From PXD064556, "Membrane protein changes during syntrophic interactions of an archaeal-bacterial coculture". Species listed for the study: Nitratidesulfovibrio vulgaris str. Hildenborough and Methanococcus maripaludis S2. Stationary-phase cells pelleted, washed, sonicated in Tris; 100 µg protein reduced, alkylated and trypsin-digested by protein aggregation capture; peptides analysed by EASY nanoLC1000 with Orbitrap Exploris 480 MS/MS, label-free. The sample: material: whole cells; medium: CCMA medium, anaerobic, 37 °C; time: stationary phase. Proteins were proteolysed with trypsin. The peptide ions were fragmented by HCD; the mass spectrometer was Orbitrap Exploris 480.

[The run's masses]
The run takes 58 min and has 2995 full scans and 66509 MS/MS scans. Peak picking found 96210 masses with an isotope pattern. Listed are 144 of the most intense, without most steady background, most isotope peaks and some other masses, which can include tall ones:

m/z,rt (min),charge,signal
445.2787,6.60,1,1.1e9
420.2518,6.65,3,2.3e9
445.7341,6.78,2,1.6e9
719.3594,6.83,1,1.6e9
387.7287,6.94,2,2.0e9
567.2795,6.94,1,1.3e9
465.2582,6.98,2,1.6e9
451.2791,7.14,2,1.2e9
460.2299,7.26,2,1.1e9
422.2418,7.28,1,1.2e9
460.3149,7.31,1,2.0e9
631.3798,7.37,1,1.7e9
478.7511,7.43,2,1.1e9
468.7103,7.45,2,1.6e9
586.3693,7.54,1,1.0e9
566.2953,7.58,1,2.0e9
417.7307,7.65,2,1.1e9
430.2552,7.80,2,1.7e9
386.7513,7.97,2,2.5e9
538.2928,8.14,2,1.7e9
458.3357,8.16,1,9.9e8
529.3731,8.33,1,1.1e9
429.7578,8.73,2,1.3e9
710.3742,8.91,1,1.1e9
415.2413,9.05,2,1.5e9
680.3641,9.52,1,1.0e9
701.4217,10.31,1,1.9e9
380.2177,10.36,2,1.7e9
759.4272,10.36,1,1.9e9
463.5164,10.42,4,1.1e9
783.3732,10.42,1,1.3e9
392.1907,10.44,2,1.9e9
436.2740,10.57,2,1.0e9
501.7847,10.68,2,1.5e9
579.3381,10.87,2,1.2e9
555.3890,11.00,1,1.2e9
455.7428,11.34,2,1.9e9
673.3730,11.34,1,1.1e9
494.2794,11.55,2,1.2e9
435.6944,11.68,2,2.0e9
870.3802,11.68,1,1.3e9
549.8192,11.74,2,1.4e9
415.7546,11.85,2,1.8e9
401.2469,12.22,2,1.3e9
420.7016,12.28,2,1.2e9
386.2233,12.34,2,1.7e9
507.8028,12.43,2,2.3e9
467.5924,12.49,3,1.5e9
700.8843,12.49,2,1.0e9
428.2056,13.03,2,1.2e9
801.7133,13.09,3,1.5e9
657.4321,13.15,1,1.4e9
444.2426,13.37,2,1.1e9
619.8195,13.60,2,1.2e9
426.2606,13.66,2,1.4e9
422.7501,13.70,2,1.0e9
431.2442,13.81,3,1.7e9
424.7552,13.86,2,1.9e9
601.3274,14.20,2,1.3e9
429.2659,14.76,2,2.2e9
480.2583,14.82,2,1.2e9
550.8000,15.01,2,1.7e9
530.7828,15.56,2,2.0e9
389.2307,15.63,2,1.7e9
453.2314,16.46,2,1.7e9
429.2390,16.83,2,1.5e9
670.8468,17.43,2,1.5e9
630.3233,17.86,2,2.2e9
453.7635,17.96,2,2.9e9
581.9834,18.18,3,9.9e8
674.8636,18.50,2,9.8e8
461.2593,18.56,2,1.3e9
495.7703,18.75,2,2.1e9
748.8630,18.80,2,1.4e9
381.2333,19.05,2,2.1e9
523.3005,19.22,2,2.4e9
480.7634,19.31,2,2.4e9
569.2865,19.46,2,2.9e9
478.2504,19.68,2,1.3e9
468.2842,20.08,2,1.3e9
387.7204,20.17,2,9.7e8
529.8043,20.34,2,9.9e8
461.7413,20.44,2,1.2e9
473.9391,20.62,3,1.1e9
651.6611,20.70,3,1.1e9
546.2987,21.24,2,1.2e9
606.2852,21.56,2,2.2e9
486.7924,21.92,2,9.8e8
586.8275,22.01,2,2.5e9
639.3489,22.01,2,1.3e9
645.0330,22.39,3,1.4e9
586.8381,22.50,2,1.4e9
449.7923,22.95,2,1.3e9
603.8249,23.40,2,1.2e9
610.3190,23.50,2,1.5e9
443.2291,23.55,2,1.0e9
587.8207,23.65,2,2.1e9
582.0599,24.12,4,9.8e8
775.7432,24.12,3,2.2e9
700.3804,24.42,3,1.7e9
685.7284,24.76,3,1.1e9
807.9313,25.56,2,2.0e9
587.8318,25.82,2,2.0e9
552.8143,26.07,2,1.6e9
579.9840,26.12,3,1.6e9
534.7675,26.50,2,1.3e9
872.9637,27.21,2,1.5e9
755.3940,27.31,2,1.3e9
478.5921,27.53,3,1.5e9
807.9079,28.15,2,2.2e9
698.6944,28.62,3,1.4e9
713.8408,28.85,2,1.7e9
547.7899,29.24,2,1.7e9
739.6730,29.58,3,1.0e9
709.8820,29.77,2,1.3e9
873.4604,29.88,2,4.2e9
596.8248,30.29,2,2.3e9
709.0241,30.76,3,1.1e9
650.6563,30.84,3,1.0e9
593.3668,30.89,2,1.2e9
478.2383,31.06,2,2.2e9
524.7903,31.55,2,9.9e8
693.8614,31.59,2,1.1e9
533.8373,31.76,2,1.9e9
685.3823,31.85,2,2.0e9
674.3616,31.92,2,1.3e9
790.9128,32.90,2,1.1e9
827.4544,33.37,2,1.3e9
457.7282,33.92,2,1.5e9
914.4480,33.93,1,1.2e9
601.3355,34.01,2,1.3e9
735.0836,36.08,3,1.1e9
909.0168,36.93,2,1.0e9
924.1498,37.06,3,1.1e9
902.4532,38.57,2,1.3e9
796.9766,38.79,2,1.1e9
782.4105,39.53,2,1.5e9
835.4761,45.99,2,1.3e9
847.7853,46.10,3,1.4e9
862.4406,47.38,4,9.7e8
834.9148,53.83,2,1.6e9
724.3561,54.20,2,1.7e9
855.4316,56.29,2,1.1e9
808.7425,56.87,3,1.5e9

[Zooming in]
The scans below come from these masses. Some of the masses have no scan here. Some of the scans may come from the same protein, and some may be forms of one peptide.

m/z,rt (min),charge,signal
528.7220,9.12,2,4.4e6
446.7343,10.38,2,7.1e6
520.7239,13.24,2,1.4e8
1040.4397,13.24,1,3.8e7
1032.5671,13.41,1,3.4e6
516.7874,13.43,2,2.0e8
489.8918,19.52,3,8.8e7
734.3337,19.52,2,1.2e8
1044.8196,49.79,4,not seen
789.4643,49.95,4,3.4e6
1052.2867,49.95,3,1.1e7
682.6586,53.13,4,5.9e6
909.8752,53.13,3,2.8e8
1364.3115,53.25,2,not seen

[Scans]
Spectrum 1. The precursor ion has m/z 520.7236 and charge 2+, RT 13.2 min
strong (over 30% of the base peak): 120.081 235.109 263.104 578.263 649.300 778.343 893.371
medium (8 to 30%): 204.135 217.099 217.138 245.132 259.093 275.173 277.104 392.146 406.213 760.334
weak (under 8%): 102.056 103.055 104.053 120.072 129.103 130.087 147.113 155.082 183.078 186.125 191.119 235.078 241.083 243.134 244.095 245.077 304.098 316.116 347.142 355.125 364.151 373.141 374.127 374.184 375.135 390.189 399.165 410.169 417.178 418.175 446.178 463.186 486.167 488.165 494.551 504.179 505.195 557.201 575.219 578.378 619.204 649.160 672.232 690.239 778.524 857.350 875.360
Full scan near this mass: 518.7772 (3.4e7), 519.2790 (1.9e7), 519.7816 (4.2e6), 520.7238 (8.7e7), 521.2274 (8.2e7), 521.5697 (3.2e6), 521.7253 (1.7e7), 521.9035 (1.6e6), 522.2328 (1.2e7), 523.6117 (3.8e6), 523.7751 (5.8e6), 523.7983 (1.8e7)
Fragment ions: 147.113 is y1 +K, 204.135 is y2 +G, 275.173 is y3 +A, 406.213 is y4 +M, 578.263 is y6 +GD, 649.300 is y7 +A, 778.343 is y8 +E, 893.371 is y9 +D, 263.104 is b2 +FD, 392.146 is b3 +E, 463.186 is b4 +A, 129.103 is y1-H2O, 130.087 is y1-NH3, 186.125 is y2-H2O, 760.334 is y8-H2O, 875.360 is y9-H2O, 235.109 is a2, 364.151 is a3, 244.095 is int. AGD, 245.077 is int. DE, 304.098 is int. GDM, 316.116 is int. DEA, 375.135 is int. AGDM, 102.056 is imm(E), 104.053 is imm(M), 120.081 is imm(F)
Putative peptide: FDEAGDMAGK - high, 99%

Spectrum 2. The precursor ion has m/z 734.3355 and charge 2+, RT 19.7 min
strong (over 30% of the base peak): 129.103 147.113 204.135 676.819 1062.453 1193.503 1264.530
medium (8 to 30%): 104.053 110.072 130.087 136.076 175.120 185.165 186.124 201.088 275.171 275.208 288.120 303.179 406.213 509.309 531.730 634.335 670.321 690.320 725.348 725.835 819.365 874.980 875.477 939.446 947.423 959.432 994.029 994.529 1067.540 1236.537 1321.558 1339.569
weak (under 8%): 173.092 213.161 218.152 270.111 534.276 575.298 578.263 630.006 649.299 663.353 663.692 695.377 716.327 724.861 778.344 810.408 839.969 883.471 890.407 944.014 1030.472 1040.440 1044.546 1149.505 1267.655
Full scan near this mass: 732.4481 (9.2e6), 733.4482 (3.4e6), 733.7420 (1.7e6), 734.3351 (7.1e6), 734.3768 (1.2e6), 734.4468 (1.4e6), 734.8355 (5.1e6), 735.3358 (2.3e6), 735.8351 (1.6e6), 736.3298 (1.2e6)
Compared with scan 1, this peptide measures about 427.22 Da heavier. The peaks in common include that scan's y1, y2, y3, y4, y6, y7 and y8. Moved by the same mass: scan 1's b2 to 690.320 (b6 here), b3 to 819.365 (b7 here), b4 to 890.407 (b8 here).
Fragment ions: 147.113 is y1 +K, 204.135 is y2 +G, 275.171 is y3 +A, 406.213 is y4 +M, 578.263 is y6 +GD, 649.299 is y7 +A, 778.344 is y8 +E, 1040.440 is y10 +FD, 676.819 is y13++ +GVR, 575.298 is b5, 690.320 is b6 +D, 819.365 is b7 +E, 890.407 is b8 +A, 947.423 is b9 +G, 1062.453 is b10 +D, 531.730 is b10++, 1193.503 is b11 +M, 1264.530 is b12 +A, 1321.558 is b13 +G, 129.103 is y1-H2O, 130.087 is y1-NH3, 186.124 is y2-H2O, 1236.537 is a12, 173.092 is int. EA-CO, 201.088 is int. EA, 104.053 is imm(M)
Putative peptide: DGVRFDEAGDMAGK - high, 99%

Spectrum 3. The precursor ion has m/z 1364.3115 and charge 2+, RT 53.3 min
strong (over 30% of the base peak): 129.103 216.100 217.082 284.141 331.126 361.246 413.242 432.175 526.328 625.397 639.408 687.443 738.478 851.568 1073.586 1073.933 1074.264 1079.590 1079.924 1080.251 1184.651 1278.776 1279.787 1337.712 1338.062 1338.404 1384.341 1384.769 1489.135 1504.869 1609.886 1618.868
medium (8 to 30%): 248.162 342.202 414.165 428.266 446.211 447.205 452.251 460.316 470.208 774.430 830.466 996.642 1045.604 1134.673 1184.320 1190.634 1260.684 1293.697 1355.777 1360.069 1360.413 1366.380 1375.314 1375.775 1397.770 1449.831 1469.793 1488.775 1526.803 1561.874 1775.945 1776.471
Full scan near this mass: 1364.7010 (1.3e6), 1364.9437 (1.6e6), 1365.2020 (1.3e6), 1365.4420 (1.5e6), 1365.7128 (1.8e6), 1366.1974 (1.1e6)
Fragment ions: 248.162 is y2 +TK, 361.246 is y3 +L, 460.316 is y4 +V, 687.443 is y6 +NI, 996.642 is y9 +PLV, 1278.776 is y12 +PNA, 1504.869 is y14 +PE, 342.202 is b3 +LDI, 526.328 is b5 +LA, 639.408 is b6 +L, 738.478 is b7 +V, 851.568 is b8 +L, 1449.831 is b13, 129.103 is y1-H2O, 1355.777 is prec-NH3++, 413.242 is int. DILA, 452.251 is int. KPEP, 1279.787 is y12 M+1
Putative peptide: LDILALVLEDKPEPNAPLVNIVLTK - high, 98%

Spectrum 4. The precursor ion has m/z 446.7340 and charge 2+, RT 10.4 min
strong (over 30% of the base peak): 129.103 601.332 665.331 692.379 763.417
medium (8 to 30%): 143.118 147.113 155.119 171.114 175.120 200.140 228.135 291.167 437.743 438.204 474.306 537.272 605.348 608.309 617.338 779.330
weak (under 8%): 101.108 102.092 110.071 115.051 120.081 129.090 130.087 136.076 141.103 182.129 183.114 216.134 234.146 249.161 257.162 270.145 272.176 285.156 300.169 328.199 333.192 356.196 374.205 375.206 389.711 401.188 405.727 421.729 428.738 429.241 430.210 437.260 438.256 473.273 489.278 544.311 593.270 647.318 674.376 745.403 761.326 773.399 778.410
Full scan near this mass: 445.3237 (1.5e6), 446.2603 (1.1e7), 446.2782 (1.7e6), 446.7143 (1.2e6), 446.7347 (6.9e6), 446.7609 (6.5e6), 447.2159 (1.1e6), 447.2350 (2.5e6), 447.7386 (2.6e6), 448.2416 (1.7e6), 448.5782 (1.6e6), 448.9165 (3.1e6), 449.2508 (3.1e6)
Fragment ions: 147.113 is y1 +K, 234.146 is y2 +S, 291.167 is y3 +G, 438.204 is y4 +M[Oxidation], 537.272 is y5 +V, 608.309 is y6 +A, 665.331 is y7 +G, 778.410 is y8 +L, 389.711 is y8++, 115.051 is b2 +GG, 228.135 is b3 +L, 285.156 is b4 +G, 356.196 is b5 +A, 129.103 is y1-H2O, 130.087 is y1-NH3, 216.134 is y2-H2O, 374.205 is y4-CH4SO, 473.273 is y5-CH4SO, 544.311 is y6-CH4SO, 601.332 is y7-CH4SO, 647.318 is y7-H2O, 200.140 is a3, 257.162 is a4, 328.199 is a5, 101.108 is imm(K)
Putative peptide: GGLGAVM[Oxidation]GSK - high, 99%
Likely also present: KASMSIVR (2+), giving 175.120 is y1, 474.306 is y4, 605.348 is y5, 692.379 is y6, 763.417 is y7

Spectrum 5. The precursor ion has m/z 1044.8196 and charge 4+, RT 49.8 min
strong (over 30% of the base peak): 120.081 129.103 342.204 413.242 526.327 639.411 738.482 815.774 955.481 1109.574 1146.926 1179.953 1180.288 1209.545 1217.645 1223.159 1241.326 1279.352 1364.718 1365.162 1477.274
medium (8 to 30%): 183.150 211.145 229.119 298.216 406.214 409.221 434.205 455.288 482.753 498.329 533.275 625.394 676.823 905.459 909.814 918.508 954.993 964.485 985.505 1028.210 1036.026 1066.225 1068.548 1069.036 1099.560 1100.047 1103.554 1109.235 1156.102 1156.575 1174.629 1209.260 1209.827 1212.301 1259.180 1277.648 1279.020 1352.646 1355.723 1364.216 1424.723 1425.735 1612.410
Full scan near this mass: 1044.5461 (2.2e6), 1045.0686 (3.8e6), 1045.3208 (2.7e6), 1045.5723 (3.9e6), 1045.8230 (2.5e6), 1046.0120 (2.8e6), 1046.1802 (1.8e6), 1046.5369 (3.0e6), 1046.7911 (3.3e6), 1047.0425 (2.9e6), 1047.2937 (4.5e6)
Relative to scan 3, the neutral mass is about 1448.64 Da heavier. The peaks in common include scan 3's b3, b5, b6 and b7.
Fragment ions: 406.214 is y4, 1352.646 is y13, 676.823 is y13++, 905.459 is y17++, 954.993 is y18++ +V, 1068.548 is y20++ +NI, 1174.629 is y22++ +LV, 1223.159 is y23++ +P, 815.774 is y23+++, 1364.216 is y26++ +PNA, 909.814 is y26+++, 1477.274 is y28++ +PE, 1066.225 is y30+++ +DK, 1109.235 is y31+++ +E, 1146.926 is y32+++ +L, 1179.953 is y33+++ +V, 1217.645 is y34+++ +L, 1241.326 is y35+++ +A, 1279.020 is y36+++ +L, 229.119 is b2 +LD, 342.204 is b3 +I, 455.288 is b4 +L, 526.327 is b5 +A, 639.411 is b6 +L, 738.482 is b7 +V, 129.103 is y1-H2O, 1109.574 is y21-NH3++, 1355.723 is y26-NH3++, 498.329 is a5, 183.150 is int. PL-CO, 211.145 is int. PL, 298.216 is int. ILA, 413.242 is int. DILA, 120.081 is imm(F), 1180.288 is y33+++ M+1, 1279.352 is y36+++ M+1, 1364.718 is y26++ M+1
Putative peptide: LDILALVLEDKPEPNAPLVNIVLTKDGVRFDEAGDMAGK - fairly high, 90%

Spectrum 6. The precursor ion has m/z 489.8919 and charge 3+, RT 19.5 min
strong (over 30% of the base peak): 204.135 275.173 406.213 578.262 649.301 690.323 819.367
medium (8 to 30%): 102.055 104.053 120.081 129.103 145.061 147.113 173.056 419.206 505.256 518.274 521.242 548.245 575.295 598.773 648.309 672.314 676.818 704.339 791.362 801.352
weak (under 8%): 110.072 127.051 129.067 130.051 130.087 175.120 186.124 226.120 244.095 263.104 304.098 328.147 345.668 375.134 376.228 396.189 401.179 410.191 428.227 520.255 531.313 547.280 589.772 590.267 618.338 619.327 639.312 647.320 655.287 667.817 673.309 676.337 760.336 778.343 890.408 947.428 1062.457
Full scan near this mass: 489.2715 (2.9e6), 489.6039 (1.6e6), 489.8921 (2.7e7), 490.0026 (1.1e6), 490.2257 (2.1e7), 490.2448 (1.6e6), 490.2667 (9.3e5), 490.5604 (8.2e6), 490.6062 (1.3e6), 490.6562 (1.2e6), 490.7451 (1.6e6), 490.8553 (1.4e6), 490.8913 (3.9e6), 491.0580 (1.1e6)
The same neutral mass as scan 2, in a different charge state and at about the same time. Shared peaks include that scan's y1, y2, y3, y4, y6, y7, y8 and y13++.
Fragment ions: 147.113 is y1 +K, 204.135 is y2 +G, 275.173 is y3 +A, 406.213 is y4 +M, 521.242 is y5 +D, 578.262 is y6 +G, 649.301 is y7 +A, 778.343 is y8 +E, 598.773 is y11++ +RFD, 648.309 is y12++ +V, 676.818 is y13++ +G, 173.056 is b2 +DG, 428.227 is b4 +VR, 575.295 is b5 +F, 690.323 is b6 +D, 345.668 is b6++, 819.367 is b7 +E, 410.191 is b7++, 890.408 is b8 +A, 947.428 is b9 +G, 1062.457 is b10 +D, 129.103 is y1-H2O, 130.087 is y1-NH3, 186.124 is y2-H2O, 760.336 is y8-H2O, 589.772 is y11-H2O++, 590.267 is y11-NH3++, 667.817 is y13-H2O++, 672.314 is b6-H2O, 801.352 is b7-H2O, 401.179 is b7-H2O++, 145.061 is a2, 129.067 is int. AG, 244.095 is int. AGD, 263.104 is int. FD, 304.098 is int. GDM, 375.134 is int. AGDM, 419.206 is int. RFD, 518.274 is int. VRFD, 548.245 is int. RFDE, 102.055 is imm(E), 104.053 is imm(M), 120.081 is imm(F)
Putative peptide: DGVRFDEAGDMAGK - high, 99%

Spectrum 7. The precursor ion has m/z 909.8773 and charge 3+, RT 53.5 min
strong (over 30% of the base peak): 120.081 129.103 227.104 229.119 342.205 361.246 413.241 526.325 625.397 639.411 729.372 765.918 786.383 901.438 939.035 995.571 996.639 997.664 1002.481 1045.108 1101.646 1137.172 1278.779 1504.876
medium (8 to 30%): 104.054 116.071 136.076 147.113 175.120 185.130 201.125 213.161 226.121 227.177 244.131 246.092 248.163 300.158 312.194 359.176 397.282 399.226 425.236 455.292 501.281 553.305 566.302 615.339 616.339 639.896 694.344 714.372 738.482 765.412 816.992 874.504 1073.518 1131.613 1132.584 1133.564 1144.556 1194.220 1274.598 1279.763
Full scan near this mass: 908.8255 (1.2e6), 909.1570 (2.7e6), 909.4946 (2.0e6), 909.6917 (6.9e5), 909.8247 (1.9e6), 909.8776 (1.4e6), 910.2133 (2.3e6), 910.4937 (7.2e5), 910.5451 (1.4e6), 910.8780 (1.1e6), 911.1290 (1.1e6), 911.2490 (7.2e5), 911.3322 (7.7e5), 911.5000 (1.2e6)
The same neutral mass as scan 3, at another charge and at about the same time. The peaks in common include scan 3's b5, b6, b7, y2, y3, y9, y12 and y14.
Fragment ions: 147.113 is y1 +K, 248.163 is y2 +T, 361.246 is y3 +L, 996.639 is y9, 1278.779 is y12 +PNA, 639.896 is y12++, 1504.876 is y14 +PE, 816.992 is y15++ +K, 874.504 is y16++ +D, 939.035 is y17++ +E, 995.571 is y18++ +L, 1045.108 is y19++ +V, 1101.646 is y20++ +L, 1137.172 is y21++ +A, 229.119 is b2 +LD, 342.205 is b3 +I, 455.292 is b4 +L, 526.325 is b5 +A, 639.411 is b6 +L, 738.482 is b7 +V, 129.103 is y1-H2O, 116.071 is y2-NH3++, 201.125 is a2, 185.130 is int. LA, 213.161 is int. LV, 227.104 is int. PE, 227.177 is int. IL, 244.131 is int. DK, 397.282 is int. LALV, 413.241 is int. DILA
Putative peptide: LDILALVLEDKPEPNAPLVNIVLTK - high, 99%

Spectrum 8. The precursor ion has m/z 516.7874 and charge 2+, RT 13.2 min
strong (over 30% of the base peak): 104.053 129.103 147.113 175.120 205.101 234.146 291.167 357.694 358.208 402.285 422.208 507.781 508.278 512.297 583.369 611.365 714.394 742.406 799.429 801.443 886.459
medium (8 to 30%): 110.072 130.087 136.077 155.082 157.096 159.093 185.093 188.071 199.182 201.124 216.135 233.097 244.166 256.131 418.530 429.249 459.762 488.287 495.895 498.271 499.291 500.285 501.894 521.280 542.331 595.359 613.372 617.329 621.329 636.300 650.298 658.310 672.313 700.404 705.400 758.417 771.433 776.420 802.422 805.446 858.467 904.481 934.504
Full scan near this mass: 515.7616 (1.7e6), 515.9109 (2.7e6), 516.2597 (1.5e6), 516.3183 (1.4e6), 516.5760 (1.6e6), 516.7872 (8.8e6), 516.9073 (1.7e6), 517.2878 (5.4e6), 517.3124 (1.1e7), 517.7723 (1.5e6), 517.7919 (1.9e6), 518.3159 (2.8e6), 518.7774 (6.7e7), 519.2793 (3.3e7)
Relative to scan 4, the neutral mass is about 140.11 Da heavier. Recurring here: scan 4's y1, y2 and y3.
Fragment ions: 147.113 is y1 +K, 234.146 is y2 +S, 291.167 is y3 +G, 422.208 is y4 +M, 521.280 is y5 +V, 512.297 is b6, 611.365 is b7 +V, 742.406 is b8 +M, 799.429 is b9 +G, 886.459 is b10 +S, 129.103 is y1-H2O, 130.087 is y1-NH3, 216.135 is y2-H2O, 802.422 is y9-NH3, 583.369 is a7, 771.433 is a9, 858.467 is a10, 507.781 is prec-H2O++, 508.278 is prec-NH3++, 104.053 is imm(M)
Putative peptide: RGGLGAVMGSK - high, 99%

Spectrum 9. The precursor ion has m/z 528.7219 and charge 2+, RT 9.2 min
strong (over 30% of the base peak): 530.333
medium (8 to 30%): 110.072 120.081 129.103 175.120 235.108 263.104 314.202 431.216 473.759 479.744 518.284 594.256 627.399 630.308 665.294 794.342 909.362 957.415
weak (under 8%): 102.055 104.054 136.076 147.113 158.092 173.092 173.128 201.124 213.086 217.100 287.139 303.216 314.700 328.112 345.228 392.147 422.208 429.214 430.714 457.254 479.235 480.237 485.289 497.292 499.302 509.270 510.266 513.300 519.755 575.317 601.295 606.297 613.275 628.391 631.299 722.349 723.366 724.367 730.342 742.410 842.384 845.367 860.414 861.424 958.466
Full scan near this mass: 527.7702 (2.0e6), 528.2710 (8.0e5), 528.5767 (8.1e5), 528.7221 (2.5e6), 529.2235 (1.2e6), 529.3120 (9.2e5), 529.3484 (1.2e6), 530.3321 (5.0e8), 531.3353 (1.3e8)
Relative to scan 1, this peptide measures about 16.00 Da heavier. The peaks in common include scan 1's b2, b3 and y1. Moved by the same mass: scan 1's y4 to 422.208, y6 to 594.256, y7 to 665.294, y8 to 794.342, y9 to 909.362.
Fragment ions: 147.113 is y1 +K, 422.208 is y4 +M[Oxidation]AG, 594.256 is y6 +GD, 665.294 is y7 +A, 794.342 is y8 +E, 909.362 is y9 +D, 263.104 is b2 +FD, 392.147 is b3 +E, 129.103 is y1-H2O, 601.295 is y7-CH4SO, 730.342 is y8-CH4SO, 845.367 is y9-CH4SO, 235.108 is a2, 102.055 is imm(E), 104.054 is imm(M), 120.081 is imm(F)
Putative peptide: FDEAGDM[Oxidation]AGK - high, 99%

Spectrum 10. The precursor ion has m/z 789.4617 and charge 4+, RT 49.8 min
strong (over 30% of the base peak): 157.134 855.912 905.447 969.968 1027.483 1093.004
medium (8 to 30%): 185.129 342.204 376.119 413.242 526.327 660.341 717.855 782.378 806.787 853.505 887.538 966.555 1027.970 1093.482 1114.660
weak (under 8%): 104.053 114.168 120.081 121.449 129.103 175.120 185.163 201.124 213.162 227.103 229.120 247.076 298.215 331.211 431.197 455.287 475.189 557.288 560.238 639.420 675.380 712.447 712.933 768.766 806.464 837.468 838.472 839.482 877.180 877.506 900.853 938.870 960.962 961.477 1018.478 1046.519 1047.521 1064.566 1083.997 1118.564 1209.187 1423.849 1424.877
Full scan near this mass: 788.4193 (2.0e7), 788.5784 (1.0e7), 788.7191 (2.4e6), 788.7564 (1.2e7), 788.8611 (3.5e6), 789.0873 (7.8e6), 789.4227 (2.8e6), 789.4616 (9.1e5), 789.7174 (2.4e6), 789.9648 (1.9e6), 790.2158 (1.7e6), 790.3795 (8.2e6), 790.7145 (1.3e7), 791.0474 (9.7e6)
Compared with scan 7, the neutral mass is about 427.21 Da heavier. The peaks in common include scan 7's b2, b3, b4, b5 and b6. Shifted by that mass, divided by the ion's charge: that scan's y2 to 675.380 (y6 here), y9 to 1423.849 (y13 here), y12++ to 853.505 (y16++ here), y18++ to 1209.187 (y22++ here).
Fragment ions: 175.120 is y1 +R, 331.211 is y3 +GV, 675.380 is y6 +TKD, 887.538 is y8 +VL, 1114.660 is y10 +NI, 1423.849 is y13 +PLV, 712.447 is y13++, 853.505 is y16++ +PNA, 966.555 is y18++ +PE, 768.766 is y21+++ +EDK, 1209.187 is y22++ +L, 806.464 is y22+++, 839.482 is y23+++ +V, 877.180 is y24+++ +L, 900.853 is y25+++ +A, 229.120 is b2 +LD, 342.204 is b3 +I, 455.287 is b4 +L, 526.327 is b5 +A, 639.420 is b6 +L, 201.124 is a2
Putative peptide: LDILALVLEDKPEPNAPLVNIVLTKDGVR - high, 99%

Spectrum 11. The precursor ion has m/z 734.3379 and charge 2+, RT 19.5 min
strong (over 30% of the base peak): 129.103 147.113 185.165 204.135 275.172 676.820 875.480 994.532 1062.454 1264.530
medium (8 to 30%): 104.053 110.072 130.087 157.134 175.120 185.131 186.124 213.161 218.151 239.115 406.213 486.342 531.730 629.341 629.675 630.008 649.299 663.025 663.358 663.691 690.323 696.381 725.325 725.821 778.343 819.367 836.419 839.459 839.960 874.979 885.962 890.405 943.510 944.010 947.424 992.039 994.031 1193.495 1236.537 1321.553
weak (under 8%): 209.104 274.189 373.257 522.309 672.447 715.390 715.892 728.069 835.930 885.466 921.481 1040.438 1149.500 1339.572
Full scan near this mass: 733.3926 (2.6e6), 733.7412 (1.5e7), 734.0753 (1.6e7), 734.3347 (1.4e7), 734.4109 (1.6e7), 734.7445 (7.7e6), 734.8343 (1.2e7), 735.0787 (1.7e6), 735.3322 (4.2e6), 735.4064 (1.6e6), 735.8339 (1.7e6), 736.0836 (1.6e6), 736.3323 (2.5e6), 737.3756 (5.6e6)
The same precursor as scan 2 and at about the same time. The peaks in common include that scan's y1, y2, y3, y4, y7, y8, y10 and y13++.
Fragment ions: 147.113 is y1 +K, 204.135 is y2 +G, 275.172 is y3 +A, 406.213 is y4 +M, 649.299 is y7 +AGD, 778.343 is y8 +E, 1040.438 is y10 +FD, 676.820 is y13++ +GVR, 690.323 is b6, 819.367 is b7 +E, 890.405 is b8 +A, 947.424 is b9 +G, 1062.454 is b10 +D, 531.730 is b10++, 1193.495 is b11 +M, 1264.530 is b12 +A, 1321.553 is b13 +G, 129.103 is y1-H2O, 130.087 is y1-NH3, 186.124 is y2-H2O, 1236.537 is a12, 725.325 is prec-H2O++, 725.821 is prec-NH3++, 104.053 is imm(M)
Putative peptide: DGVRFDEAGDMAGK - high, 99%

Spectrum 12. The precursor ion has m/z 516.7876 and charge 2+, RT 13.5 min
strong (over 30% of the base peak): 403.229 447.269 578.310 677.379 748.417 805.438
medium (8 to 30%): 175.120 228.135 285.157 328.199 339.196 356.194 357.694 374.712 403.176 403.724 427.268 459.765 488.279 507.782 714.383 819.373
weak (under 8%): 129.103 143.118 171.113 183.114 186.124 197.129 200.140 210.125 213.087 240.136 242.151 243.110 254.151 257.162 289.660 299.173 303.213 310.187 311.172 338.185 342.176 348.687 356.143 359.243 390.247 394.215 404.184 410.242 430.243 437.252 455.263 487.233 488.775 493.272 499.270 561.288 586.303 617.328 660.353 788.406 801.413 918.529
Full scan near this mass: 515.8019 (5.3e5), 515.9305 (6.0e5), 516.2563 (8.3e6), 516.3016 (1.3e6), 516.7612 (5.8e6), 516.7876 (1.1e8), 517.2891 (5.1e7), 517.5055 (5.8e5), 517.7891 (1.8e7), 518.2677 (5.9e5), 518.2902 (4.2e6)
Relative to scan 4, this peptide measures about 140.11 Da heavier. The peaks in common include that scan's b3, b4 and b5. Shifted by that mass: scan 4's y4 to 578.310 (y5 here), y5 to 677.379 (y6 here), y6 to 748.417 (y7 here), y7 to 805.438 (y8 here), y8 to 918.529 (y9 here).
Fragment ions: 175.120 is y1 +R, 303.213 is y2 +K, 390.247 is y3 +S, 447.269 is y4 +G, 578.310 is y5 +M, 289.660 is y5++, 677.379 is y6 +V, 339.196 is y6++, 748.417 is y7 +A, 374.712 is y7++, 805.438 is y8 +G, 918.529 is y9 +L, 459.765 is y9++, 488.279 is y10++ +G, 228.135 is b3 +GGL, 285.157 is b4 +G, 356.194 is b5 +A, 455.263 is b6 +V, 586.303 is b7 +M, 430.243 is y4-NH3, 561.288 is y5-NH3, 660.353 is y6-NH3, 788.406 is y8-NH3, 394.215 is y8-H2O++, 210.125 is b3-H2O, 338.185 is b5-H2O, 437.252 is b6-H2O, 200.140 is a3, 257.162 is a4, 328.199 is a5, 427.268 is a6, 507.782 is prec-H2O++, 143.118 is int. GL-CO, 171.113 is int. GL, 242.151 is int. LGA, 299.173 is int. GLGA
Putative peptide: GGLGAVMGSKR - high, 99%
Likely also present: ETSPEELAR (2+), giving 359.243 is y3, 617.328 is y5, 714.383 is y6, 801.413 is y7

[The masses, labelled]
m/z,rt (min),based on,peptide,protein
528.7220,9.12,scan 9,FDEAGDM[Oxidation]AGK,aor
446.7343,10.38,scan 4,GGLGAVM[Oxidation]GSK,aor
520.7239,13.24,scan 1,FDEAGDMAGK,aor
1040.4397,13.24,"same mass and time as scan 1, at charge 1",FDEAGDMAGK,aor
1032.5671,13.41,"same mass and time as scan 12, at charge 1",GGLGAVMGSKR,aor
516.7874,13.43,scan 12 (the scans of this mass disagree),GGLGAVMGSKR,aor
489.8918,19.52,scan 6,DGVRFDEAGDMAGK,aor
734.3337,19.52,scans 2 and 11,DGVRFDEAGDMAGK,aor
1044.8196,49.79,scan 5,LDILALVLEDKPEPNAPLVNIVLTKDGVRFDEAGDMAGK,aor
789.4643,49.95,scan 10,LDILALVLEDKPEPNAPLVNIVLTKDGVR,aor
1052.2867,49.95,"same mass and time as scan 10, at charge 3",LDILALVLEDKPEPNAPLVNIVLTKDGVR,aor
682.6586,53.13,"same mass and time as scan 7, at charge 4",LDILALVLEDKPEPNAPLVNIVLTK,aor
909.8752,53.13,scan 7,LDILALVLEDKPEPNAPLVNIVLTK,aor
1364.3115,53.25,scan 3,LDILALVLEDKPEPNAPLVNIVLTK,aor

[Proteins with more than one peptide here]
- Scans 1, 2, 3, 4, 5, 6, 7, 8, 9, 10, 11 and 12: 8 peptides of Aldehyde:ferredoxin oxidoreductase, tungsten-containing (aor, Q72CV4, Nitratidesulfovibrio vulgaris). These scans cover residues 98-136 and 186-197 of its 576 residues.